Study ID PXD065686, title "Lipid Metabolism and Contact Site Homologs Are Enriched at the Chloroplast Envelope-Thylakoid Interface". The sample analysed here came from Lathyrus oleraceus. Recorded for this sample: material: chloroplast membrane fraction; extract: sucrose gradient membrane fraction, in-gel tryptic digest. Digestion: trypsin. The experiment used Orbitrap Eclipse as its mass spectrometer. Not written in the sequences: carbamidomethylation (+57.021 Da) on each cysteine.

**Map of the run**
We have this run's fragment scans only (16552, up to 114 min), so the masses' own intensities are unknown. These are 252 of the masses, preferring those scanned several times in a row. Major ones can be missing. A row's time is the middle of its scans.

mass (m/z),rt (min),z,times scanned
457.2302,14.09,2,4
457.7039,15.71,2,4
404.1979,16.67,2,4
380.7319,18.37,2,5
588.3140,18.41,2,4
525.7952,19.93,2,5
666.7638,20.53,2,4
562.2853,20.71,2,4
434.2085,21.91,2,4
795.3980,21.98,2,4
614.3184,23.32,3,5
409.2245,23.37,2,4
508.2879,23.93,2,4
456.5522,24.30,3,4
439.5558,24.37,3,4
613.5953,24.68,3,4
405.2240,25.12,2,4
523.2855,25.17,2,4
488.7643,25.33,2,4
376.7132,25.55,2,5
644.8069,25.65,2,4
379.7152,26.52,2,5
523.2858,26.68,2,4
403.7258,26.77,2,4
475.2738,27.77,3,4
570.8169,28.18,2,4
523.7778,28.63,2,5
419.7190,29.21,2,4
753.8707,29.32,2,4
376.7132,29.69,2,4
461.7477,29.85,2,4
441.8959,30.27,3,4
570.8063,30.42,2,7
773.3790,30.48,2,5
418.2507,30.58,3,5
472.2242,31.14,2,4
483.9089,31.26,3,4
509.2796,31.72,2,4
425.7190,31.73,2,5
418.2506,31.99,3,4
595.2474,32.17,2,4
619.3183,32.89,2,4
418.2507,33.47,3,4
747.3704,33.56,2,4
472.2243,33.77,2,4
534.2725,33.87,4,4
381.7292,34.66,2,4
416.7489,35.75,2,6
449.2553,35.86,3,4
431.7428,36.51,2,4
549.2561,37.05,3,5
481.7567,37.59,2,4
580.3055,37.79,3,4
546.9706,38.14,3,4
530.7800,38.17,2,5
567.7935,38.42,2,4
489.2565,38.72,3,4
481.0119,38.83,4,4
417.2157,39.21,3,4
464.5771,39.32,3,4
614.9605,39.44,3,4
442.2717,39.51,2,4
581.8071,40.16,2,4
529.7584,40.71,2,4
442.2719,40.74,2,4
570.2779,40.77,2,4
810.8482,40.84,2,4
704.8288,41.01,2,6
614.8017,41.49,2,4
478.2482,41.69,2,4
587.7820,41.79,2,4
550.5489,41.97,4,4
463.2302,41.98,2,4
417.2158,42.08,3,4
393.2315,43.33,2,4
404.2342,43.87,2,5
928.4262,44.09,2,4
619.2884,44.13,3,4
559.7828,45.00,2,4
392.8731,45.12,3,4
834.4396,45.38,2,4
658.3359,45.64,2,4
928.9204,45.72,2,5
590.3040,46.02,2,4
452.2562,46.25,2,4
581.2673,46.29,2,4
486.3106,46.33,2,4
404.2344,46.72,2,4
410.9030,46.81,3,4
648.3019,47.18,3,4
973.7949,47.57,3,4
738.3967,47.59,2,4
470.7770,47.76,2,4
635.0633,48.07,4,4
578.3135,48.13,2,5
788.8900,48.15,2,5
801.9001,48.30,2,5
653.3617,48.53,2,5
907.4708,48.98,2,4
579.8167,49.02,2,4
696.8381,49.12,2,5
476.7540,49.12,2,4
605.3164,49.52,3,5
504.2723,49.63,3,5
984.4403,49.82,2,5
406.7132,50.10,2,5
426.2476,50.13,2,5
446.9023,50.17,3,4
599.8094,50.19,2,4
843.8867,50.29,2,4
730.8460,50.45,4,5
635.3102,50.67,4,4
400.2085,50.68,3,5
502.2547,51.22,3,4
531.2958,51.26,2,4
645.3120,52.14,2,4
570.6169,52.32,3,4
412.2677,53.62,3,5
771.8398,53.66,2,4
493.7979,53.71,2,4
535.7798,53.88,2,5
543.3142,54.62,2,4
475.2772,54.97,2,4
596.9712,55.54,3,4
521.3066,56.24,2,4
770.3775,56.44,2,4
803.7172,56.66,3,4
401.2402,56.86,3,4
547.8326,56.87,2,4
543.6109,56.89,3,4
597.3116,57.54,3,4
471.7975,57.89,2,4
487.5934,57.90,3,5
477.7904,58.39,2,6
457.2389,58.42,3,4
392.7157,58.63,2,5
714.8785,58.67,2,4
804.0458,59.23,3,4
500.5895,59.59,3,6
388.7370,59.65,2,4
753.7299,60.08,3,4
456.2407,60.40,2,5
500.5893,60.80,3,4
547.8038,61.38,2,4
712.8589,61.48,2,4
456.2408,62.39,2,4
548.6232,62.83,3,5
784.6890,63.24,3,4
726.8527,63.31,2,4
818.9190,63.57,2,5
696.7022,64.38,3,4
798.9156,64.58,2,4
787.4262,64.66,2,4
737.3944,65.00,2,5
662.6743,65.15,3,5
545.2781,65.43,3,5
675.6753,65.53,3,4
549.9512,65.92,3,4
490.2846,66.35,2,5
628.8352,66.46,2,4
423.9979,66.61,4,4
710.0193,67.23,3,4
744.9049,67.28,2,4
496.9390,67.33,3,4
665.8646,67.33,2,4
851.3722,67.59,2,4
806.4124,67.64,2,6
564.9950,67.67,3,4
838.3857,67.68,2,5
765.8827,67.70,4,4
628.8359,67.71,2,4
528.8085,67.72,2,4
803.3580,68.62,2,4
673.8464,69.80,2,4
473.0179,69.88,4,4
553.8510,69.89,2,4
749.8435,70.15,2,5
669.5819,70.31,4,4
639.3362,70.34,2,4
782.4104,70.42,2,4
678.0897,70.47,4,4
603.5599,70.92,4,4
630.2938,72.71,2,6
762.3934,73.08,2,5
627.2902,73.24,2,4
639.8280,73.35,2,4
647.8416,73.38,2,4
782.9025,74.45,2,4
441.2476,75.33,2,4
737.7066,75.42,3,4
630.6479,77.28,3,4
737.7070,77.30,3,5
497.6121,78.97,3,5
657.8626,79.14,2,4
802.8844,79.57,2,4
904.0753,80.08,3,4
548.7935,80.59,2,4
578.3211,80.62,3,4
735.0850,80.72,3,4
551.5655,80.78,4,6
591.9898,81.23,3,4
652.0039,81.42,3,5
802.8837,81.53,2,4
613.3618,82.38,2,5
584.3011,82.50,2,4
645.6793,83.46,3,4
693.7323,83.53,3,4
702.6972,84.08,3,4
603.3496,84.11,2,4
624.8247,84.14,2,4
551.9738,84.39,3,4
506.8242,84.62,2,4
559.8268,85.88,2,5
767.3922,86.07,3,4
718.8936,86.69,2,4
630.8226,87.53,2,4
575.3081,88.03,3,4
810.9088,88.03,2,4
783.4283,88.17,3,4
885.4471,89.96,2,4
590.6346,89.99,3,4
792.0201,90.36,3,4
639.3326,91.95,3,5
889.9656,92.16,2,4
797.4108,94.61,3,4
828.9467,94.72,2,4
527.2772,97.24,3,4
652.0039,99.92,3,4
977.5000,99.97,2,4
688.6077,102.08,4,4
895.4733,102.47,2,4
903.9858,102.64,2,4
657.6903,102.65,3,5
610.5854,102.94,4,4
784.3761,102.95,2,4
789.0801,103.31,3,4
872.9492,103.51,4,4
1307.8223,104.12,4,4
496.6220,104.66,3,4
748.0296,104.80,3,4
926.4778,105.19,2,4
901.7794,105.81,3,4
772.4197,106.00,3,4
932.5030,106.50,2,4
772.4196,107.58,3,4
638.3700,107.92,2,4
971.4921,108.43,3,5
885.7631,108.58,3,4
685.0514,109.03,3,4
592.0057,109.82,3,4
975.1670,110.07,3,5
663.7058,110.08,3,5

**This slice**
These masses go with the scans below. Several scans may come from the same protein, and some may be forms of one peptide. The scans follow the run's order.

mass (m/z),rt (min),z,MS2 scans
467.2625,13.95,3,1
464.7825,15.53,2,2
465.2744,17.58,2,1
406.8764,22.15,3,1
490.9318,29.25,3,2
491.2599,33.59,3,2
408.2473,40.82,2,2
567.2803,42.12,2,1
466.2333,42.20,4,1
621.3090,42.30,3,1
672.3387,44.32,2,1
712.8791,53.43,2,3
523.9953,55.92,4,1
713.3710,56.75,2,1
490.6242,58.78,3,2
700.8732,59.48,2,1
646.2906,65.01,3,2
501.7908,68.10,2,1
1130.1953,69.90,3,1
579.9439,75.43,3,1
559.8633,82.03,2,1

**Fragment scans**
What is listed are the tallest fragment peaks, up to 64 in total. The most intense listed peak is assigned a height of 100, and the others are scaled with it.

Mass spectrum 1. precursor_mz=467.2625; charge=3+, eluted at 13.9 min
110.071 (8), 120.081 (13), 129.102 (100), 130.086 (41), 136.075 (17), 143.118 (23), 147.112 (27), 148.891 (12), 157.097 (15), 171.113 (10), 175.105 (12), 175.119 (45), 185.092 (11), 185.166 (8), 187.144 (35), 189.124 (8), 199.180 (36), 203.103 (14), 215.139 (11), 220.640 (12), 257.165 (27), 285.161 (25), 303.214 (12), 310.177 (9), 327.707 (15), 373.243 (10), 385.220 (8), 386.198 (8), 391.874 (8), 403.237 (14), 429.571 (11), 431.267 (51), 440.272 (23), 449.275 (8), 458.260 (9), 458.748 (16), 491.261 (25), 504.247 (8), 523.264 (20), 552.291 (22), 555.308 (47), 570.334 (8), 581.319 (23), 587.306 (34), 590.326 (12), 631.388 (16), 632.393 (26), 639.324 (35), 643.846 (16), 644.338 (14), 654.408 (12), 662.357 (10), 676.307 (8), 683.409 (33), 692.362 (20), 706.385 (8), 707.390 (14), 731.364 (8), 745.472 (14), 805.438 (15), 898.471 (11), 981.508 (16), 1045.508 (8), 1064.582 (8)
Peaks accounted for:
175.119 → y1
303.214 → y2
440.272 → y3
220.640 → y3++
654.408 → y5
327.707 → y5++
385.220 → y6++
898.471 → y7
1045.508 → y8
523.264 → y8++
587.306 → y9++
391.874 → y9+++
643.846 → y10++
429.571 → y10+++
981.508 → y8-CH4SO
491.261 → y8-CH4SO++
555.308 → y9-CH4SO++
199.180 → a2
110.071 → imm H
First choice: LLKM(ox)EDTLHKR
Probability correct: 0.99
Other possibilities: none
From: Chaperone protein ClpC, chloroplastic (P35100)

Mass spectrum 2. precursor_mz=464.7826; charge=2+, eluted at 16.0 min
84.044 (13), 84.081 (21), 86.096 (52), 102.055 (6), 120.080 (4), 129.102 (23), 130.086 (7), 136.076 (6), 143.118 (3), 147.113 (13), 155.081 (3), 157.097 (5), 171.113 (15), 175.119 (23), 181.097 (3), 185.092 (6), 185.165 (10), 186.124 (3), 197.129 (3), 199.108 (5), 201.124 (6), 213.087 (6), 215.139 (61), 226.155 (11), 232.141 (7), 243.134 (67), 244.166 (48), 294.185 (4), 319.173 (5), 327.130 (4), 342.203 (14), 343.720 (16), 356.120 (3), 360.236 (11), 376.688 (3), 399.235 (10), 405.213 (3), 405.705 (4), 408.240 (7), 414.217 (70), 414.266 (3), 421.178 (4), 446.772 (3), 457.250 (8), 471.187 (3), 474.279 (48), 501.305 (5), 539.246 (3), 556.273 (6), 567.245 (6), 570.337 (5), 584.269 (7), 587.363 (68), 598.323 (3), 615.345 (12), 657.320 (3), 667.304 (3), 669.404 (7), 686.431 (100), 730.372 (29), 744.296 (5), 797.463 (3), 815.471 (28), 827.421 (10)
Peaks accounted for:
175.119 → y1
360.236 → y3
474.279 → y4
587.363 → y5
294.185 → y5++
686.431 → y6
343.720 → y6++
815.471 → y7
408.240 → y7++
243.134 → b2
342.203 → b3
457.250 → y4-NH3
570.337 → y5-NH3
669.404 → y6-NH3
797.463 → y7-H2O
399.235 → y7-H2O++
215.139 → a2
186.124 → int(GK)
84.044 → imm E-H2O
84.081 → imm K-NH3
86.096 → imm L/I
102.055 → imm E
First choice: LEVINGKR
Probability correct: 0.99
Other possibilities: none
From: Nuclear transport factor 2 domain-containing protein (KIW84_035797, A0A9D4Y338)

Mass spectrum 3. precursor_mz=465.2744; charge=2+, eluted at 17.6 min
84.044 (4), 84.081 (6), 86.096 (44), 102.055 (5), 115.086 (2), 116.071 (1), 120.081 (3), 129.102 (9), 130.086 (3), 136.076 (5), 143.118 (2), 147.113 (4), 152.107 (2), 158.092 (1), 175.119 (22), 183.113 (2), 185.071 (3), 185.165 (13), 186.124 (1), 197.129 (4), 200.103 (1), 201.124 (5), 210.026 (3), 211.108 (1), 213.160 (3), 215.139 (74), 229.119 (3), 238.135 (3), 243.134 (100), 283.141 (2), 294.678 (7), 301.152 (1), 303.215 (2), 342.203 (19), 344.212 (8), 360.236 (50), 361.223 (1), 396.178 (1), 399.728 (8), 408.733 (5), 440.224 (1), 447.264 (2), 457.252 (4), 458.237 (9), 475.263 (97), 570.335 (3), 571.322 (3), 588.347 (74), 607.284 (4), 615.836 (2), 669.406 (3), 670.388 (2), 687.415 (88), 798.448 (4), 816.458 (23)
Relative to scan 2, this peptide measures about 0.98 Da heavier. Shared peaks include scan 2's b2, b3, y1 and y3. Moved by the same mass, divided by the ion's charge: scan 2's y4 to 475.263, y5 to 588.347, y5++ to 294.678, y6 to 687.415, y6++ to 344.212.
Peaks accounted for:
175.119 → y1
303.215 → y2
360.236 → y3
475.263 → y4
238.135 → y4++
588.347 → y5
294.678 → y5++
687.415 → y6
344.212 → y6++
816.458 → y7
408.733 → y7++
243.134 → b2
342.203 → b3
158.092 → y1-NH3
457.252 → y4-H2O
458.237 → y4-NH3
571.322 → y5-NH3
670.388 → y6-NH3
798.448 → y7-H2O
399.728 → y7-H2O++
215.139 → a2
185.165 → int(VI-CO)
186.124 → int(GK)
201.124 → int(EV-CO)
211.108 → int(EV-H2O)
213.160 → int(VI)
229.119 → int(EV)
301.152 → int(N(deam)GK)
84.044 → imm E-H2O
84.081 → imm K-NH3
86.096 → imm L/I
102.055 → imm E
First choice: LEVIN(deam)GKR
Probability correct: 0.98
Other possibilities: none
From: Nuclear transport factor 2 domain-containing protein (KIW84_035797, A0A9D4Y338)

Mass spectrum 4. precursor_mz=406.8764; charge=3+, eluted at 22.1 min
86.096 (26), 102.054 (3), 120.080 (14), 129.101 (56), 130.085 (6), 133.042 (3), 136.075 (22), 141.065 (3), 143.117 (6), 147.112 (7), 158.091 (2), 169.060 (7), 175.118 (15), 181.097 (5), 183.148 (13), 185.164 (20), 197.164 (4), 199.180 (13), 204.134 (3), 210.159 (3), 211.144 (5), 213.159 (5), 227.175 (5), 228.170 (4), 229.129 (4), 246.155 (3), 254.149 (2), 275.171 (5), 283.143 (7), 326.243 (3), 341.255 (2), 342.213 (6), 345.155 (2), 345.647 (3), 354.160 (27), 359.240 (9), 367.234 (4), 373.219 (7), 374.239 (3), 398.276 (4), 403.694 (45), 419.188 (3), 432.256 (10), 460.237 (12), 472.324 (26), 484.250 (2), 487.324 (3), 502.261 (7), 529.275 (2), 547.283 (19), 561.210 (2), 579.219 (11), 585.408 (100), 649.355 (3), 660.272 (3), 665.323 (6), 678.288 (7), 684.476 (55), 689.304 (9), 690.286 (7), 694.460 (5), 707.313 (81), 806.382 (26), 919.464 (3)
Peaks accounted for:
147.112 → y1
432.256 → y3
547.283 → y4
707.313 → y5
354.160 → y5++
806.382 → y6
403.694 → y6++
919.464 → y7
460.237 → y7++
129.101 → y1-H2O
130.085 → y1-NH3
529.275 → y4-H2O
689.304 → y5-H2O
690.286 → y5-NH3
345.155 → y5-H2O++
345.647 → y5-NH3++
169.060 → b2-H2O
102.054 → a1
326.243 → int(LIV)
561.210 → int(CDRE)
86.096 → imm L/I
133.042 → imm C(cam)
First choice: EGLIVCDREK
Probability correct: 0.99
Other possibilities: none
From: Protein TRIGALACTOSYLDIACYLGLYCEROL 2 (KIW84_055277, A0A9D4WXR6)
Another precursor seems to contribute: KVIILAR, 2+, precursor 406.79. Ions: y1 175.118, b2 228.170, y2 246.155, b3 341.255, y3 359.240, y4 472.324, y5 585.408, y6 684.476

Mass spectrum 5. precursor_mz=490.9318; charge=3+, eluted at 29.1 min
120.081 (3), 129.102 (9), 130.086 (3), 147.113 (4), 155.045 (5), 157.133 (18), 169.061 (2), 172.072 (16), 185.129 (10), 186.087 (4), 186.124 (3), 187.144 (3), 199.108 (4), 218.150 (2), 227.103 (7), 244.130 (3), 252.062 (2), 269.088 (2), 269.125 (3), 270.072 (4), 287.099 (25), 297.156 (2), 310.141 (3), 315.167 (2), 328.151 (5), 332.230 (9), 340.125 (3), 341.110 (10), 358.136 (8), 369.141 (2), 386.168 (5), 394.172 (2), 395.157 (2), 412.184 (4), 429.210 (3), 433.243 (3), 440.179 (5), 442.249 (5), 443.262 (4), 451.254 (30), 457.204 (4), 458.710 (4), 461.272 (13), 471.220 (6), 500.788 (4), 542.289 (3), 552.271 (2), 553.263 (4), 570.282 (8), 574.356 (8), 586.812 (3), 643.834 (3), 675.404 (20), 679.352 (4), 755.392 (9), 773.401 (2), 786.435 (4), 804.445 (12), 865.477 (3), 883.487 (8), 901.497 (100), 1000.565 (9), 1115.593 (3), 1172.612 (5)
Peaks accounted for:
147.113 → y1
332.230 → y3
461.272 → y4
574.356 → y5
675.404 → y6
804.445 → y7
901.497 → y8
451.254 → y8++
1000.565 → y9
500.788 → y9++
1115.593 → y10
1172.612 → y11
586.812 → y11++
643.834 → y12++
679.352 → y13++
185.129 → b2
471.220 → b5
129.102 → y1-H2O
130.086 → y1-NH3
443.262 → y4-H2O
786.435 → y7-H2O
883.487 → y8-H2O
442.249 → y8-H2O++
553.263 → b6-NH3
157.133 → a2
172.072 → int(NG)
186.087 → int(AN)
186.124 → int(GK)
199.108 → int(PE-CO)
227.103 → int(PE)
287.099 → int(NGD)
297.156 → int(EGK-H2O)
310.141 → int(PET-H2O)
315.167 → int(EGK)
328.151 → int(PET)
358.136 → int(ANGD)
386.168 → int(NGDV)
First choice: IANGDVPETIEGKK
Probability correct: 0.99
Other possibilities: none
From: Chaperone protein ClpC, chloroplastic (P35100)

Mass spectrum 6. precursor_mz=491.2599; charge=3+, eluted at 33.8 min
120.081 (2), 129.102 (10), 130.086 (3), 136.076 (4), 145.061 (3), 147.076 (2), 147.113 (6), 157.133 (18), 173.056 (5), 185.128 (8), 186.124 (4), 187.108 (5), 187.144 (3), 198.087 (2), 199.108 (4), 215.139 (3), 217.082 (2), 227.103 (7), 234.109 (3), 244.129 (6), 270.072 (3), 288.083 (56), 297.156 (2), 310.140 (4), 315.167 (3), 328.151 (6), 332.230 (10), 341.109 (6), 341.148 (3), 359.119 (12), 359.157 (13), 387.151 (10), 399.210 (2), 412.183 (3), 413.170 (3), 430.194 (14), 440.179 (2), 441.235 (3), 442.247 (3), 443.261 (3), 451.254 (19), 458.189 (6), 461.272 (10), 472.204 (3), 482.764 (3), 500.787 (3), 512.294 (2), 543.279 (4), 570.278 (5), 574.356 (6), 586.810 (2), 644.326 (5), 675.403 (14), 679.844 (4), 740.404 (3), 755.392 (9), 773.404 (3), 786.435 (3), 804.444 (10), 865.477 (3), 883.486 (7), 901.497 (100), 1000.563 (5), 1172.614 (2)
Compared with scan 5, this peptide measures about 0.98 Da heavier. Shared peaks include scan 5's y6, y7, y8, y8++, y9, y9++, y11 and y11++. Shifted by that mass, divided by the ion's charge: that scan's b5 to 472.204, y12++ to 644.326, y13++ to 679.844.
Peaks accounted for:
147.113 → y1
332.230 → y3
461.272 → y4
574.356 → y5
675.403 → y6
804.444 → y7
901.497 → y8
451.254 → y8++
1000.563 → y9
500.787 → y9++
1172.614 → y11
586.810 → y11++
644.326 → y12++
679.844 → y13++
185.128 → b2
472.204 → b5
129.102 → y1-H2O
130.086 → y1-NH3
443.261 → y4-H2O
786.435 → y7-H2O
883.486 → y8-H2O
442.247 → y8-H2O++
157.133 → a2
145.061 → int(N(deam)G-CO)
173.056 → int(N(deam)G)
186.124 → int(GK)
187.144 → int(TI-CO)
199.108 → int(PE-CO)
215.139 → int(TI)
227.103 → int(PE)
288.083 → int(N(deam)GD)
297.156 → int(EGK-H2O)
310.140 → int(PET-H2O)
315.167 → int(EGK)
328.151 → int(PET)
359.119 → int(AN(deam)GD)
387.151 → int(N(deam)GDV)
441.235 → int(PETI)
570.278 → int(PETIE)
First choice: IAN(deam)GDVPETIEGKK
Probability correct: 0.99
Other possibilities: none
From: Chaperone protein ClpC, chloroplastic (P35100)

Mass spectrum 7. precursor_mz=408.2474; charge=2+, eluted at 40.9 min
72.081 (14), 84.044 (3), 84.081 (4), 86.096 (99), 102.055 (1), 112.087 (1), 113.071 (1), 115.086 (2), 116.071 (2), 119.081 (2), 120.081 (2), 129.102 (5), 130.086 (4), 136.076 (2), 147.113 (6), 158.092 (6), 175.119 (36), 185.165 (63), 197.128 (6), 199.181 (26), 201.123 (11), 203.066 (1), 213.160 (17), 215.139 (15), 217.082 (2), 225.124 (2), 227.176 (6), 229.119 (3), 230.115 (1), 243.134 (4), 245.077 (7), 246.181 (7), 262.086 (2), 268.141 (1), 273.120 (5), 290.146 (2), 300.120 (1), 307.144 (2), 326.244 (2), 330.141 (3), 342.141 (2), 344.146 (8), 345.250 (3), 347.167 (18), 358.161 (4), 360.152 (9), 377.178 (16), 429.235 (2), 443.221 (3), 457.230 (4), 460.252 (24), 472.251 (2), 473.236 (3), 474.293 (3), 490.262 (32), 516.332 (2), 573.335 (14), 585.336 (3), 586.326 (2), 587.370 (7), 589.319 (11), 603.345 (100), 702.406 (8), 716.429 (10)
Peaks accounted for:
147.113 → y1
246.181 → y2
345.250 → y3
474.293 → y4
589.319 → y5
702.406 → y6
227.176 → b2
129.102 → y1-H2O
130.086 → y1-NH3
199.181 → a2
344.146 → int(DEV)
358.161 → int(LDE)
457.230 → int(LDEV)
72.081 → imm V
84.044 → imm E-H2O
84.081 → imm K-NH3
86.096 → imm L/I
102.055 → imm E
First choice: LLDEVVK
Probability correct: 0.90
Other possibilities: none

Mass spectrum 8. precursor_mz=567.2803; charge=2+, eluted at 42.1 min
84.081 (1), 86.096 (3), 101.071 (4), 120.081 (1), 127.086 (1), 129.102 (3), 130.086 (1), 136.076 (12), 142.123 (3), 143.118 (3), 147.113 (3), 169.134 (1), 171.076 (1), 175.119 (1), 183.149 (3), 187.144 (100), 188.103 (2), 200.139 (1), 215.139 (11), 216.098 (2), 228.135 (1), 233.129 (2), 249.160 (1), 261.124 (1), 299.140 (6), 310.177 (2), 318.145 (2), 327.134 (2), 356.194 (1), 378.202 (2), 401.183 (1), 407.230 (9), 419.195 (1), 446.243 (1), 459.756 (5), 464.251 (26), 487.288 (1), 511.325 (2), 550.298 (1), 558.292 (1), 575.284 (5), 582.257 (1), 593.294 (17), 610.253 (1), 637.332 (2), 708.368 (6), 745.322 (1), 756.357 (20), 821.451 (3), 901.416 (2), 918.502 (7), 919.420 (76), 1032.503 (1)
Peaks accounted for:
147.113 → y1
310.177 → y2
407.230 → y3
464.251 → y4
593.294 → y5
756.357 → y6
919.420 → y7
1032.503 → y8
215.139 → b2
378.202 → b3
129.102 → y1-H2O
130.086 → y1-NH3
446.243 → y4-H2O
575.284 → y5-H2O
901.416 → y7-H2O
187.144 → a2
233.129 → int(PY-CO)
261.124 → int(PY)
299.140 → int(YY-CO)
318.145 → int(GPY)
327.134 → int(YY)
84.081 → imm K-NH3
86.096 → imm L/I
136.076 → imm Y
First choice: TIYYEGPYK
Probability correct: 0.99
Other possibilities: none
From: RRM domain-containing protein (KIW84_030064, A0A9D5AYW5)

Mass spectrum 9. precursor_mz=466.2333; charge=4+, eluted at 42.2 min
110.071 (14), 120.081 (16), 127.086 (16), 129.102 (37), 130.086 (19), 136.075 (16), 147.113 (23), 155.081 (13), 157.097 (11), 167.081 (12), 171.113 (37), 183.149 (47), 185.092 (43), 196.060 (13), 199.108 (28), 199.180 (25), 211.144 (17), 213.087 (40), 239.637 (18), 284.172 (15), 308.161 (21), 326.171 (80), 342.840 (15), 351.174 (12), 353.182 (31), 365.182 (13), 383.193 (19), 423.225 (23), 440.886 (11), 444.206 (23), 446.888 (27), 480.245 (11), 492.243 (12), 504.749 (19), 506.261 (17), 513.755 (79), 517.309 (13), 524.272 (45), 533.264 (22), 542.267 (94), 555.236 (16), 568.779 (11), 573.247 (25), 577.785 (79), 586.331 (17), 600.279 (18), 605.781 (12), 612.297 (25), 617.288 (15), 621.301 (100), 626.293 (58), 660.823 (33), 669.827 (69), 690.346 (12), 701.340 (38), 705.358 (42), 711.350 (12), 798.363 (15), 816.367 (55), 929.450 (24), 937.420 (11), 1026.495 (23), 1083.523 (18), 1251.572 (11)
Peaks accounted for:
147.113 → y1
284.172 → y2
444.206 → y3
573.247 → y4
701.340 → y5
351.174 → y5++
816.367 → y6
929.450 → y7
1026.495 → y8
513.755 → y8++
342.840 → y8+++
1083.523 → y9
542.267 → y9++
577.785 → y10++
621.301 → y11++
669.827 → y12++
446.888 → y12+++
213.087 → b2
326.171 → b3
423.225 → b4
524.272 → b5
129.102 → y1-H2O
130.086 → y1-NH3
555.236 → y4-H2O
798.363 → y6-H2O
504.749 → y8-H2O++
533.264 → y9-H2O++
568.779 → y10-H2O++
612.297 → y11-H2O++
660.823 → y12-H2O++
711.350 → y13-H2O++
308.161 → b3-H2O
506.261 → b5-H2O
690.346 → b7-H2O
185.092 → a2
127.086 → int(GP-CO)
155.081 → int(GP)
171.113 → int(PT-CO)
183.149 → int(PI-CO)
199.108 → int(PT)
211.144 → int(PI)
383.193 → int(PTPS)
110.071 → imm H
First choice: DPIPTPSAGPLDKECHK
Probability correct: 0.95
Other possibilities: none
From: Protein TRIGALACTOSYLDIACYLGLYCEROL 2 (KIW84_055277, A0A9D4WXR6)

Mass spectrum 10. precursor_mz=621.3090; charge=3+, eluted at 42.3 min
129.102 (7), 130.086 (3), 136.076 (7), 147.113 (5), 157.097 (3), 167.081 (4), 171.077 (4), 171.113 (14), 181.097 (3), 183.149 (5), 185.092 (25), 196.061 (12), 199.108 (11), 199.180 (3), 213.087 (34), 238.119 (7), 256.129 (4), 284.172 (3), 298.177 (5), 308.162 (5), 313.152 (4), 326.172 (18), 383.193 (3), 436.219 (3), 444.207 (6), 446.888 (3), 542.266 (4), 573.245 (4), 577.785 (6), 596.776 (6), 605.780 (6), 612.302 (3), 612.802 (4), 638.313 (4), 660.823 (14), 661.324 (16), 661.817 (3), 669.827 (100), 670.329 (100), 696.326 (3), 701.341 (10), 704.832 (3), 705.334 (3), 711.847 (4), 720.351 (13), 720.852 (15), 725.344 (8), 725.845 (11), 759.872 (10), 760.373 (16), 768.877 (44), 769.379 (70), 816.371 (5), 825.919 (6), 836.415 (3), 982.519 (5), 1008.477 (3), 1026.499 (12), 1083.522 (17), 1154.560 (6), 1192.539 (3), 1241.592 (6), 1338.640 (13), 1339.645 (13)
The same neutral mass as scan 9, in a different charge state and at about the same time. The peaks in common include that scan's y4, y5, y6, y8, y9, y9++, y10++ and y12++.
Peaks accounted for:
147.113 → y1
284.172 → y2
444.207 → y3
573.245 → y4
701.341 → y5
816.371 → y6
1026.499 → y8
1083.522 → y9
542.266 → y9++
1154.560 → y10
577.785 → y10++
1241.592 → y11
1338.640 → y12
669.827 → y12++
720.351 → y13++
768.877 → y14++
213.087 → b2
326.172 → b3
836.415 → b9
129.102 → y1-H2O
130.086 → y1-NH3
612.302 → y11-H2O++
660.823 → y12-H2O++
759.872 → y14-H2O++
308.162 → b3-H2O
185.092 → a2
298.177 → a3
171.113 → int(PT-CO)
181.097 → int(PT-H2O)
199.108 → int(PT)
238.119 → int(PSA-H2O)
256.129 → int(PSA)
313.152 → int(PSAG)
383.193 → int(PTPS)
612.802 → y11-H2O++ M+1
661.324 → y12-H2O++ M+1
670.329 → y12++ M+1
720.852 → y13++ M+1
760.373 → y14-H2O++ M+1
769.379 → y14++ M+1
1339.645 → y12 M+1
First choice: DPIPTPSAGPLDKECHK
Probability correct: 0.99
Other possibilities: none
From: Protein TRIGALACTOSYLDIACYLGLYCEROL 2 (KIW84_055277, A0A9D4WXR6)

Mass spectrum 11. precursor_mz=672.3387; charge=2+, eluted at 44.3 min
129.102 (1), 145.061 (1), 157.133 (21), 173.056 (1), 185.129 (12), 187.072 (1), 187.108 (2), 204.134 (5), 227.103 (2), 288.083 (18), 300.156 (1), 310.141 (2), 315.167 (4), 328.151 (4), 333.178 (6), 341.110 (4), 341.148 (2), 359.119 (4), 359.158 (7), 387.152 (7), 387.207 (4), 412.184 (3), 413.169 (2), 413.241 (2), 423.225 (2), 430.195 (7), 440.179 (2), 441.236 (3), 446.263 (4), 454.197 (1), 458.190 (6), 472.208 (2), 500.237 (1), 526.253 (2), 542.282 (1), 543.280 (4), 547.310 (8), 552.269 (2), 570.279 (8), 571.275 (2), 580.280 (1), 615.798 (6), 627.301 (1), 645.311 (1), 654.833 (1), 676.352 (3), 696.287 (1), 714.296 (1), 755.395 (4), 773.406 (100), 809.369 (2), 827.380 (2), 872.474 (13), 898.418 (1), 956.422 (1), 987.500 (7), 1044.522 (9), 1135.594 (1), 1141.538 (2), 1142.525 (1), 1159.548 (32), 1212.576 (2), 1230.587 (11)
Relative to scan 6, the neutral mass is about 128.10 Da lighter. The peaks in common include that scan's b2 and b5. Moved by the same mass: that scan's y3 to 204.134 (y2 here), y4 to 333.178 (y3 here), y5 to 446.263 (y4 here), y6 to 547.310 (y5 here), y7 to 676.352 (y6 here).
Peaks accounted for:
204.134 → y2
333.178 → y3
446.263 → y4
547.310 → y5
676.352 → y6
773.406 → y7
387.207 → y7++
872.474 → y8
987.500 → y9
1044.522 → y10
1159.548 → y11
580.280 → y11++
1230.587 → y12
615.798 → y12++
185.129 → b2
300.156 → b3
472.208 → b5
571.275 → b6
898.418 → b9
129.102 → y1-H2O
187.108 → y2-NH3
315.167 → y3-H2O
755.395 → y7-H2O
1141.538 → y11-H2O
1142.525 → y11-NH3
1212.576 → y12-H2O
454.197 → b5-H2O
157.133 → a2
543.280 → a6
145.061 → int(N(deam)G-CO)
173.056 → int(N(deam)G)
187.072 → int(AN(deam))
227.103 → int(PE)
288.083 → int(N(deam)GD)
310.141 → int(PET-H2O)
328.151 → int(PET)
359.119 → int(AN(deam)GD)
387.152 → int(N(deam)GDV)
441.236 → int(PETI)
570.279 → int(PETIE)
627.301 → int(PETIEG)
First choice: IAN(deam)GDVPETIEGK
Probability correct: 0.99
Other possibilities: none
From: Chaperone protein ClpC, chloroplastic (P35100)

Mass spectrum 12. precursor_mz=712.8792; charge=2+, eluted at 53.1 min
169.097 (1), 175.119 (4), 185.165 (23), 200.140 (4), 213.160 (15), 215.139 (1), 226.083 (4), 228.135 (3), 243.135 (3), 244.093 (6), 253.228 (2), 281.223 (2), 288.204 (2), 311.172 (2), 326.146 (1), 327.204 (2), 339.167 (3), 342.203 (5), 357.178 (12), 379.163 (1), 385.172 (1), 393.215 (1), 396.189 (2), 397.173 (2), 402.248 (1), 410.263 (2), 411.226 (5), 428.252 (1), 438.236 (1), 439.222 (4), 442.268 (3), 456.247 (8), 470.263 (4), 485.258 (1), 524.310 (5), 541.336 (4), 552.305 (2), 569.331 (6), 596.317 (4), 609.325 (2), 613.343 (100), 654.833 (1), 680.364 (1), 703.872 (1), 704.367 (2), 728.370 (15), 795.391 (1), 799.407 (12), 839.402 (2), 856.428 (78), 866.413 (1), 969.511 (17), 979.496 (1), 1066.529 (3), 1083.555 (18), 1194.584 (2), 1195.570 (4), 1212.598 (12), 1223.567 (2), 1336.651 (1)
Peaks accounted for:
175.119 → y1
288.204 → y2
402.248 → y3
613.343 → y5
728.370 → y6
799.407 → y7
856.428 → y8
969.511 → y9
485.258 → y9++
1083.555 → y10
1212.598 → y11
213.160 → b2
342.203 → b3
456.247 → b4
569.331 → b5
596.317 → y5-NH3
839.402 → y8-NH3
1066.529 → y10-NH3
1194.584 → y11-H2O
1195.570 → y11-NH3
654.833 → y12-NH3++
438.236 → b4-H2O
439.222 → b4-NH3
552.305 → b5-NH3
609.325 → b6-NH3
680.364 → b7-NH3
795.391 → b8-NH3
185.165 → a2
428.252 → a4
541.336 → a5
703.872 → precursor-H2O++
704.367 → precursor-NH3++
200.140 → int(NL-CO)
215.139 → int(LE-CO)
226.083 → int(EN-H2O)
228.135 → int(NL)
243.135 → int(LE)
244.093 → int(EN)
326.146 → int(PNN)
339.167 → int(LEN-H2O)
357.178 → int(LEN)
470.263 → int(LENL)
First choice: VLENLGADPNNIR
Probability correct: 0.99
Other possibilities: none
From: a variant or close relative of Chaperone protein ClpC, chloroplastic (P35100)

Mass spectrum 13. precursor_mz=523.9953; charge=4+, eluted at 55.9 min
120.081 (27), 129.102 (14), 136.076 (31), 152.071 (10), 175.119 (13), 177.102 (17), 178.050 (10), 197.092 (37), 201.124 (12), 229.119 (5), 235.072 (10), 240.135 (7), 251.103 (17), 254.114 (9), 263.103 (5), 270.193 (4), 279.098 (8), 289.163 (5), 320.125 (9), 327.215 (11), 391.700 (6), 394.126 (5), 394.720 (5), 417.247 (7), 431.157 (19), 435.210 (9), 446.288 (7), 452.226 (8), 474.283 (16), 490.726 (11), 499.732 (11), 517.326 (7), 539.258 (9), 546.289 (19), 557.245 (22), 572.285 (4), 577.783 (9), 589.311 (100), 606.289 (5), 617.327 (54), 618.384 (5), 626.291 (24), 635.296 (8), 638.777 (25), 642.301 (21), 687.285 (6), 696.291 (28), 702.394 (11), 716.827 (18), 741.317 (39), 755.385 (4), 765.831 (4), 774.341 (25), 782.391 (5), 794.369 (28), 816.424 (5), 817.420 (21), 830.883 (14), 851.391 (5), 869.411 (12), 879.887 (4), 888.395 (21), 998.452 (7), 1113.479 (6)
Peaks accounted for:
175.119 → y1
289.163 → y2
452.226 → y3
539.258 → y4
626.291 → y5
741.317 → y6
869.411 → y7
435.210 → y7++
998.452 → y8
499.732 → y8++
1113.479 → y9
557.245 → y9++
638.777 → y10++
696.291 → y11++
270.193 → b2
327.215 → b3
474.283 → b4
589.311 → b5
702.394 → b6
817.420 → b7
490.726 → y8-H2O++
687.285 → y11-H2O++
572.285 → b5-NH3
446.288 → a4
201.124 → int(DL-CO)
229.119 → int(DL)
251.103 → int(SY)
263.103 → int(FD)
279.098 → int(DY)
320.125 → int(GFD)
394.126 → int(DYD)
120.081 → imm F
136.076 → imm Y
First choice: RIGFDLDYDEKDSSYNR
Probability correct: 0.99
Other possibilities: none
From: Chaperone protein ClpC, chloroplastic (P35100)

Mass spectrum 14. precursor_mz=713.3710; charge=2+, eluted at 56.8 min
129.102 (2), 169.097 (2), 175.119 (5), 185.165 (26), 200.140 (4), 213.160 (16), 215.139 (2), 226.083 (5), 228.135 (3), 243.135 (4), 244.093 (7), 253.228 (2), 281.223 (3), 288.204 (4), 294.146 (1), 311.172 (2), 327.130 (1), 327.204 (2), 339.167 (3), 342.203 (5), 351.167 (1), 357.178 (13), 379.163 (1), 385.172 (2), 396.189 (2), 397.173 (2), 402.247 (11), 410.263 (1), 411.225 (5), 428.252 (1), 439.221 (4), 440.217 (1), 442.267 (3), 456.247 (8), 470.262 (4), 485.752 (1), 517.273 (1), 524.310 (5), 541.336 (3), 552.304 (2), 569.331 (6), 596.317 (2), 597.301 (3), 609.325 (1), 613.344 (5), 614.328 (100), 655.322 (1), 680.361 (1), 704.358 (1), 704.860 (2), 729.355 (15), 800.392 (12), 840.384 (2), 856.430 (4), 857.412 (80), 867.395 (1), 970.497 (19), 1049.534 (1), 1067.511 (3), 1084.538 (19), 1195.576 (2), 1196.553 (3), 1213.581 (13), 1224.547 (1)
Relative to scan 12, the neutral mass is about 0.98 Da heavier. Recurring here: that scan's b2, b3, b4, b5, y1, y2 and y3. Shifted by that mass: that scan's y5 to 614.328, y6 to 729.355, y7 to 800.392, y8 to 857.412, y9 to 970.497.
Peaks accounted for:
175.119 → y1
288.204 → y2
402.247 → y3
517.273 → y4
614.328 → y5
729.355 → y6
800.392 → y7
857.412 → y8
970.497 → y9
485.752 → y9++
1084.538 → y10
1213.581 → y11
213.160 → b2
342.203 → b3
456.247 → b4
569.331 → b5
597.301 → y5-NH3
840.384 → y8-NH3
1067.511 → y10-NH3
1195.576 → y11-H2O
1196.553 → y11-NH3
655.322 → y12-NH3++
439.221 → b4-NH3
552.304 → b5-NH3
609.325 → b6-NH3
680.361 → b7-NH3
185.165 → a2
428.252 → a4
541.336 → a5
704.860 → precursor-NH3++
200.140 → int(NL-CO)
215.139 → int(LE-CO)
226.083 → int(EN-H2O)
228.135 → int(NL)
243.135 → int(LE)
244.093 → int(EN)
327.130 → int(PN(deam)N)
339.167 → int(LEN-H2O)
357.178 → int(LEN)
440.217 → int(PN(deam)NI)
470.262 → int(LENL)
First choice: VLENLGADPN(deam)NIR
Probability correct: 0.95
Other possibilities: none
From: a variant or close relative of Chaperone protein ClpC, chloroplastic (P35100)

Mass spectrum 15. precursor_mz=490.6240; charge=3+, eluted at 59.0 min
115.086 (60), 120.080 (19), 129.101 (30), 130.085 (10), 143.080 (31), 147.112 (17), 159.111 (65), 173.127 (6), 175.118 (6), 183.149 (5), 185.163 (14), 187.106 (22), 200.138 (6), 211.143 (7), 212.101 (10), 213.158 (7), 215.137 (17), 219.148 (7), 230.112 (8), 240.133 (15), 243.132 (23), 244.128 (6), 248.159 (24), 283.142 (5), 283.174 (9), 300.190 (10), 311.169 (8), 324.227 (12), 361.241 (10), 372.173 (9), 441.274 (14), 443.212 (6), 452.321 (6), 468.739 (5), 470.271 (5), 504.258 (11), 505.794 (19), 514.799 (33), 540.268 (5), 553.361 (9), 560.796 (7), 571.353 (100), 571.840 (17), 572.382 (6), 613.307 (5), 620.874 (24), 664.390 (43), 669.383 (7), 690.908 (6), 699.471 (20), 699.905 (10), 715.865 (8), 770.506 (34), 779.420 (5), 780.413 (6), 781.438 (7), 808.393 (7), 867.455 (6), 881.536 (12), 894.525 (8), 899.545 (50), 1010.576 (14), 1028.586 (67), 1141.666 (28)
Peaks accounted for:
147.112 → y1
248.159 → y2
361.241 → y3
699.471 → y6
770.506 → y7
899.545 → y8
1028.586 → y9
514.799 → y9++
1141.666 → y10
620.874 → y11++
664.390 → y12++
699.905 → y13++
143.080 → b2
230.112 → b3
129.101 → y1-H2O
130.085 → y1-NH3
553.361 → y5-H2O
881.536 → y8-H2O
441.274 → y8-H2O++
1010.576 → y9-H2O
505.794 → y9-H2O++
690.908 → y13-H2O++
212.101 → b3-H2O
311.169 → b4-H2O
115.086 → a2
159.111 → int(SV-CO)
183.149 → int(PL-CO)
185.163 → int(VI-CO)
187.106 → int(SV)
200.138 → int(AK)
211.143 → int(PL)
213.158 → int(VI)
215.137 → int(LT)
243.132 → int(IE)
300.190 → int(SVI)
324.227 → int(PLL)
372.173 → int(IEE)
443.212 → int(IEEA)
452.321 → int(KPLL)
First choice: AASVIEEAKPLLTK
Probability correct: 0.99
Other possibilities: none
From: Protein TRIGALACTOSYLDIACYLGLYCEROL 2 (KIW84_055277, A0A9D4WXR6)

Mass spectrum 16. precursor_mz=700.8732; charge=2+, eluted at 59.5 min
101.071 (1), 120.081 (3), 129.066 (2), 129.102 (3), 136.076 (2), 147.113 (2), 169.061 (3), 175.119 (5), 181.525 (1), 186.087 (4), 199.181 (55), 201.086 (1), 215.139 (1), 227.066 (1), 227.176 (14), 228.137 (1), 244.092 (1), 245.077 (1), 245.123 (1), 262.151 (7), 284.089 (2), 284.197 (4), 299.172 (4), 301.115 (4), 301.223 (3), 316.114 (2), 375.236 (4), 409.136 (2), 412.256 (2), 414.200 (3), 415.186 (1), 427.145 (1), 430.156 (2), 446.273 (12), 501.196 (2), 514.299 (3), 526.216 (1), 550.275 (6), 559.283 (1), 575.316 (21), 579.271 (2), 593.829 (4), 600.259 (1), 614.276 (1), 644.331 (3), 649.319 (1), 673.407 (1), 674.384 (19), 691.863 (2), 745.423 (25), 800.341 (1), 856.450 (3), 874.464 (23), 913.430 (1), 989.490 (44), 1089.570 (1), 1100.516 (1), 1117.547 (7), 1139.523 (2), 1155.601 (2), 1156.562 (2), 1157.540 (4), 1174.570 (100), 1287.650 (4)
Peaks accounted for:
175.119 → y1
262.151 → y2
375.236 → y3
446.273 → y4
575.316 → y5
674.384 → y6
745.423 → y7
874.464 → y8
989.490 → y9
1117.547 → y10
559.283 → y10++
1174.570 → y11
1287.650 → y12
644.331 → y12++
227.176 → b2
284.197 → b3
412.256 → b4
245.123 → y2-NH3
856.450 → y8-H2O
1100.516 → y10-NH3
550.275 → y10-H2O++
1156.562 → y11-H2O
1157.540 → y11-NH3
579.271 → y11-NH3++
199.181 → a2
691.863 → precursor-H2O++
186.087 → int(GQ)
201.086 → int(EA)
227.066 → int(DE-H2O)
244.092 → int(QD)
245.077 → int(DE)
299.172 → int(IGQ)
301.115 → int(GQD)
316.114 → int(DEA)
414.200 → int(IGQD)
415.186 → int(DEAV)
430.156 → int(GQDE)
101.071 → imm Q
First choice: IIGQDEAVQ(deam)AISR
Probability correct: 0.99
Other possibilities: none
From: Chaperone protein ClpC, chloroplastic (P35100)

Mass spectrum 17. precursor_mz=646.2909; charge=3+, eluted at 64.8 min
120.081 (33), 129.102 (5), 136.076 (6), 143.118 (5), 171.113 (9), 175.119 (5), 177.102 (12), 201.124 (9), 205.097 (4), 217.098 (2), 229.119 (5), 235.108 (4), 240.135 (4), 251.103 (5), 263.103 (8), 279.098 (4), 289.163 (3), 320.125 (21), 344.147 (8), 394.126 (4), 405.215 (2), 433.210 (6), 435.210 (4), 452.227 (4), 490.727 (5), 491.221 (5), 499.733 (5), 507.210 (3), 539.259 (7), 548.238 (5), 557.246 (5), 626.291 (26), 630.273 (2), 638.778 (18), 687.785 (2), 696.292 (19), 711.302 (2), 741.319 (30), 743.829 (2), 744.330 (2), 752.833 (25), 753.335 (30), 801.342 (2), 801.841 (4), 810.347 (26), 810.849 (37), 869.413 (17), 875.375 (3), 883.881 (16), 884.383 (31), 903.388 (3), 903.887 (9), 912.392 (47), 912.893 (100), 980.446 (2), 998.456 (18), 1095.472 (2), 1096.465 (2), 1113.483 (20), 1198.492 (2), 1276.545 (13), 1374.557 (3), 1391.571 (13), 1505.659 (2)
Relative to scan 13, the neutral mass is about 156.10 Da lighter. Shared peaks include that scan's y7, y7++, y8, y8++, y9, y9++, y10++ and y11++. Shifted by that mass: scan 13's b3 to 171.113 (b2 here), b5 to 433.210 (b4 here).
Peaks accounted for:
175.119 → y1
289.163 → y2
452.227 → y3
539.259 → y4
626.291 → y5
741.319 → y6
869.413 → y7
435.210 → y7++
998.456 → y8
499.733 → y8++
1113.483 → y9
557.246 → y9++
1276.545 → y10
638.778 → y10++
1391.571 → y11
696.292 → y11++
752.833 → y12++
810.347 → y13++
883.881 → y14++
912.392 → y15++
171.113 → b2
433.210 → b4
980.446 → y8-H2O
490.727 → y8-H2O++
491.221 → y8-NH3++
1095.472 → y9-H2O
1096.465 → y9-NH3
548.238 → y9-H2O++
1374.557 → y11-NH3
743.829 → y12-H2O++
801.342 → y13-H2O++
801.841 → y13-NH3++
875.375 → y14-NH3++
903.388 → y15-H2O++
903.887 → y15-NH3++
143.118 → a2
405.215 → a4
177.102 → int(GF-CO)
201.124 → int(DL-CO)
205.097 → int(GF)
229.119 → int(DL)
235.108 → int(FD-CO)
251.103 → int(SY)
263.103 → int(FD)
279.098 → int(DY)
320.125 → int(GFD)
344.147 → int(DLD)
394.126 → int(DYD)
507.210 → int(DLDY)
120.081 → imm F
136.076 → imm Y
744.330 → y12-H2O++ M+1
753.335 → y12++ M+1
810.849 → y13++ M+1
884.383 → y14++ M+1
912.893 → y15++ M+1
First choice: IGFDLDYDEKDSSYNR
Probability correct: 0.99
Other possibilities: none
From: Chaperone protein ClpC, chloroplastic (P35100)

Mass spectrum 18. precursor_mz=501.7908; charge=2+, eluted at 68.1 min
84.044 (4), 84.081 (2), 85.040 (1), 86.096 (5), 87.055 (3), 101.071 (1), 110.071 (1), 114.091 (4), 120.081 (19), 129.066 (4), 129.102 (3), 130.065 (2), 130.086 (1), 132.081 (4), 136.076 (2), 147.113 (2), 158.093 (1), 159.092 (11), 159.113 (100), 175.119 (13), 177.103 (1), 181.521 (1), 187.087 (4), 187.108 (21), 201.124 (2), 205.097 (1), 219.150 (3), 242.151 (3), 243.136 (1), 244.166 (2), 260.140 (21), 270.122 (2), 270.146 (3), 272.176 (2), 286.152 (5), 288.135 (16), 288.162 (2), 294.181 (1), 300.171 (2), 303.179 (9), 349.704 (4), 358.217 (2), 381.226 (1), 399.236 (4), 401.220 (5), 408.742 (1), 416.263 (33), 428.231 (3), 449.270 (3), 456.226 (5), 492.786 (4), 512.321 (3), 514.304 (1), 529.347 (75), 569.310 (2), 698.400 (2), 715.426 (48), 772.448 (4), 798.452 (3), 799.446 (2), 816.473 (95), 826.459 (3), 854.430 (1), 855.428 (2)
Peaks accounted for:
175.119 → y1
303.179 → y2
416.263 → y3
529.347 → y4
715.426 → y5
358.217 → y5++
816.473 → y6
408.742 → y6++
187.108 → b2
158.093 → y1-NH3
286.152 → y2-NH3
399.236 → y3-NH3
512.321 → y4-NH3
698.400 → y5-NH3
349.704 → y5-NH3++
799.446 → y6-NH3
449.270 → y7-H2O++
270.146 → b3-H2O
456.226 → b4-H2O
569.310 → b5-H2O
159.113 → a2
492.786 → precursor-H2O++
201.124 → int(VT)
242.151 → int(LQ)
260.140 → int(TW-CO)
270.122 → int(TW-H2O)
272.176 → int(WL-CO)
288.135 → int(TW)
300.171 → int(WL)
401.220 → int(TWL)
514.304 → int(TWLL)
84.044 → imm Q-NH3
86.096 → imm L/I
101.071 → imm Q
159.092 → imm W
First choice: SVTWLLQR
Probability correct: 0.99
Other possibilities: none
From: Nuclear transport factor 2 domain-containing protein (KIW84_035797, A0A9D4Y338)

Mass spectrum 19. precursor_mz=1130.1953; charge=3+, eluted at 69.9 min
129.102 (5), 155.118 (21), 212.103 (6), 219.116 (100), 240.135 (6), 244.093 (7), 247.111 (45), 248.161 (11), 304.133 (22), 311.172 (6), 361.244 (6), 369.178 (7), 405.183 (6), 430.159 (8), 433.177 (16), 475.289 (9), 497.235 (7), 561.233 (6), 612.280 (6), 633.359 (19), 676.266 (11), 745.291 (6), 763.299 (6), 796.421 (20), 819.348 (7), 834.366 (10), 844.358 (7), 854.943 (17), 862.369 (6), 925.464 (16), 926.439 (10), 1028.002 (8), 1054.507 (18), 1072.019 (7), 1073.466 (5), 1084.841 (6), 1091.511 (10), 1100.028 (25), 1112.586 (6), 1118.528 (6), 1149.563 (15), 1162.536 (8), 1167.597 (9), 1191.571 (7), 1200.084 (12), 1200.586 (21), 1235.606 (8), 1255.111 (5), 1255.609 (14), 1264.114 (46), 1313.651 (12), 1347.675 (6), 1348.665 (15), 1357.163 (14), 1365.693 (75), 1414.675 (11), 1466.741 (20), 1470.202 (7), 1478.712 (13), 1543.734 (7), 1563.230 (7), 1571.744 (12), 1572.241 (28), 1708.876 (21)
Peaks accounted for:
248.161 → y2
361.244 → y3
475.289 → y4
633.359 → y6
796.421 → y7
925.464 → y8
1054.507 → y9
1167.597 → y10
1365.693 → y12
1466.741 → y13
1708.876 → y15
854.943 → y15++
1028.002 → y19++
1100.028 → y21++
1149.563 → y22++
1200.084 → y23++
1235.606 → y24++
1264.114 → y25++
1313.651 → y26++
1357.163 → y27++
1414.675 → y28++
1478.712 → y30++
1571.744 → y32++
247.111 → b2
304.133 → b3
433.177 → b4
561.233 → b6
676.266 → b7
763.299 → b8
862.369 → b9
129.102 → y1-H2O
1347.675 → y12-H2O
1348.665 → y12-NH3
1091.511 → y21-NH3++
1191.571 → y23-NH3++
1255.111 → y25-H2O++
1255.609 → y25-NH3++
1470.202 → y30-NH3++
1563.230 → y32-NH3++
240.135 → b3-CH4SO
369.178 → b4-CH4SO
497.235 → b6-CH4SO
745.291 → b8-H2O
844.358 → b9-H2O
1073.466 → b12-H2O
219.116 → a2
405.183 → a4
834.366 → a9
244.093 → int(GEG)
1200.586 → y23++ M+1
1572.241 → y32++ M+1
First choice: M(ox)VGEGADSVGATVGSGSSN(deam)NKTPTLEEYGTNLTK
Probability correct: 0.95
Other possibilities: none
From: a variant or close relative of Chaperone protein ClpC, chloroplastic (P35100)

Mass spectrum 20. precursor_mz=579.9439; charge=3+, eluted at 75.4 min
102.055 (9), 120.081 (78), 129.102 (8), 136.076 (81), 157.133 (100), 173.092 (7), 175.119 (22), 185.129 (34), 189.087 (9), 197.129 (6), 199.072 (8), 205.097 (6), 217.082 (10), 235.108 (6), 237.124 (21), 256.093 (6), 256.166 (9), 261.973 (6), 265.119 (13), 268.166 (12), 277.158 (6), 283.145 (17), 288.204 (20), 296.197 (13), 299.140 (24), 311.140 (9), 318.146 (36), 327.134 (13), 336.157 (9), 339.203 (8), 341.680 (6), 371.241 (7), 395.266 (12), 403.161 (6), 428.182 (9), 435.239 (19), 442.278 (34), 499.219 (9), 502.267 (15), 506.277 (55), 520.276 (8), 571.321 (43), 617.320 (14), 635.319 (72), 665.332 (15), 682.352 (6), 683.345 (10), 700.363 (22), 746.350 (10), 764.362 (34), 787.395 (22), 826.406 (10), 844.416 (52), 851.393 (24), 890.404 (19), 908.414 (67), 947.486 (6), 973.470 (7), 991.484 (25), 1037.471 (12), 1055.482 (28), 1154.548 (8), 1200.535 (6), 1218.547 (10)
Peaks accounted for:
175.119 → y1
288.204 → y2
435.239 → y3
506.277 → y4
635.319 → y5
764.362 → y6
851.393 → y7
908.414 → y8
1055.482 → y9
1218.547 → y10
185.129 → b2
256.166 → b3
520.276 → b5
683.345 → b6
371.241 → y3-CH4SO
442.278 → y4-CH4SO
571.321 → y5-CH4SO
700.363 → y6-CH4SO
746.350 → y6-H2O
787.395 → y7-CH4SO
844.416 → y8-CH4SO
890.404 → y8-H2O
991.484 → y9-CH4SO
1037.471 → y9-H2O
1154.548 → y10-CH4SO
1200.535 → y10-H2O
339.203 → b4-H2O
502.267 → b5-H2O
665.332 → b6-H2O
157.133 → a2
173.092 → int(AT)
189.087 → int(SE-CO)
199.072 → int(SE-H2O)
205.097 → int(FG)
217.082 → int(SE)
237.124 → int(TY-CO)
265.119 → int(TY)
283.145 → int(YF-CO)
299.140 → int(YY-CO)
311.140 → int(YF)
318.146 → int(ATY-H2O)
327.134 → int(YY)
336.157 → int(ATY)
428.182 → int(TYY)
499.219 → int(ATYY)
102.055 → imm E
120.081 → imm F
136.076 → imm Y
First choice: ALATYYFGSEEAM(ox)IR
Probability correct: 0.99
Other possibilities: none
From: a variant or close relative of Chaperone protein ClpC, chloroplastic (P35100)

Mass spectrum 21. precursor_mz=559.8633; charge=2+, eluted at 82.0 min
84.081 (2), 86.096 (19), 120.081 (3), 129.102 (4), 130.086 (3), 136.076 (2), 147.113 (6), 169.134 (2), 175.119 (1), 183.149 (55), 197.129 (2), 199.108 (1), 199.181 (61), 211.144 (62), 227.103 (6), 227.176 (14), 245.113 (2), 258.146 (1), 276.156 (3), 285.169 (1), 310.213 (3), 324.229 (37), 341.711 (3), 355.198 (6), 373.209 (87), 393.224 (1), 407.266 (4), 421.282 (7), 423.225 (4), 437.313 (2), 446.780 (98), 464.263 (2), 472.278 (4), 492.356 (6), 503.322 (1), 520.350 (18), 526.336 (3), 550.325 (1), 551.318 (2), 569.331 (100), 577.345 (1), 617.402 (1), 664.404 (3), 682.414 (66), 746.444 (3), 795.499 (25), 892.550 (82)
Peaks accounted for:
147.113 → y1
276.156 → y2
373.209 → y3
472.278 → y4
569.331 → y5
285.169 → y5++
682.414 → y6
341.711 → y6++
795.499 → y7
892.550 → y8
446.780 → y8++
503.322 → y9++
227.176 → b2
324.229 → b3
437.313 → b4
129.102 → y1-H2O
130.086 → y1-NH3
258.146 → y2-H2O
355.198 → y3-H2O
551.318 → y5-H2O
664.404 → y6-H2O
199.181 → a2
169.134 → int(PV-CO)
183.149 → int(IP-CO)
197.129 → int(PV)
199.108 → int(PE-CO)
211.144 → int(IP)
227.103 → int(PE)
310.213 → int(LPV)
407.266 → int(LPVP)
421.282 → int(PLLP)
423.225 → int(PVPE)
520.350 → int(PLLPV)
617.402 → int(PLLPVP)
84.081 → imm K-NH3
86.096 → imm L/I
First choice: IIPLLPVPEK
Probability correct: 0.99
Other possibilities: none
From: ATP-dependent Clp protease proteolytic subunit (KIW84_024125, A0A9D4YKP0)

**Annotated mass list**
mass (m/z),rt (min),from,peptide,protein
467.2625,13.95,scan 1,LLKM(ox)EDTLHKR,"Chaperone protein ClpC, chloroplastic (P35100)"
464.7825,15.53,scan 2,LEVINGKR,Nuclear transport factor 2 domain-containing protein (A0A9D4Y338)
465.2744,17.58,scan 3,LEVIN(deam)GKR,Nuclear transport factor 2 domain-containing protein (A0A9D4Y338)
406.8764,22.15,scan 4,EGLIVCDREK,Protein TRIGALACTOSYLDIACYLGLYCEROL 2 (A0A9D4WXR6)
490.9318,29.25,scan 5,IANGDVPETIEGKK,"Chaperone protein ClpC, chloroplastic (P35100)"
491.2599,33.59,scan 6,IAN(deam)GDVPETIEGKK,"Chaperone protein ClpC, chloroplastic (P35100)"
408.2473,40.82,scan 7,LLDEVVK,-
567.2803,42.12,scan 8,TIYYEGPYK,RRM domain-containing protein (A0A9D5AYW5)
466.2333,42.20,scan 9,DPIPTPSAGPLDKECHK,Protein TRIGALACTOSYLDIACYLGLYCEROL 2 (A0A9D4WXR6)
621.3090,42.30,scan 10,DPIPTPSAGPLDKECHK,Protein TRIGALACTOSYLDIACYLGLYCEROL 2 (A0A9D4WXR6)
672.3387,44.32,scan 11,IAN(deam)GDVPETIEGK,"Chaperone protein ClpC, chloroplastic (P35100)"
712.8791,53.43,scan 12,VLENLGADPNNIR,"a variant or close relative of Chaperone protein ClpC, chloroplastic (P35100)"
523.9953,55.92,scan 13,RIGFDLDYDEKDSSYNR,"Chaperone protein ClpC, chloroplastic (P35100)"
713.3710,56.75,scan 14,VLENLGADPN(deam)NIR,"a variant or close relative of Chaperone protein ClpC, chloroplastic (P35100)"
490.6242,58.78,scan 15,AASVIEEAKPLLTK,Protein TRIGALACTOSYLDIACYLGLYCEROL 2 (A0A9D4WXR6)
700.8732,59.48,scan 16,IIGQDEAVQ(deam)AISR,"Chaperone protein ClpC, chloroplastic (P35100)"
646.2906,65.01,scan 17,IGFDLDYDEKDSSYNR,"Chaperone protein ClpC, chloroplastic (P35100)"
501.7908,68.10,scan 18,SVTWLLQR,Nuclear transport factor 2 domain-containing protein (A0A9D4Y338)
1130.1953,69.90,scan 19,M(ox)VGEGADSVGATVGSGSSN(deam)NKTPTLEEYGTNLTK,"a variant or close relative of Chaperone protein ClpC, chloroplastic (P35100)"
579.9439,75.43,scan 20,ALATYYFGSEEAM(ox)IR,"a variant or close relative of Chaperone protein ClpC, chloroplastic (P35100)"
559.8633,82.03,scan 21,IIPLLPVPEK,ATP-dependent Clp protease proteolytic subunit (A0A9D4YKP0)

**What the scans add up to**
- Scans 1, 5, 6, 11, 12, 13, 14, 16, 17, 19 and 20: 9 peptides of Chaperone protein ClpC, chloroplastic (P35100) or of its close relatives.
- Scans 2, 3 and 18: 2 peptides of Nuclear transport factor 2 domain-containing protein (KIW84_035797, A0A9D4Y338). These scans cover residues 174-181 and 206-213 of its 221 residues.
- Scans 4, 9, 10 and 15: 3 peptides of Protein TRIGALACTOSYLDIACYLGLYCEROL 2 (KIW84_055277, A0A9D4WXR6). These scans cover residues 190-216 and 254-267 of its 366 residues.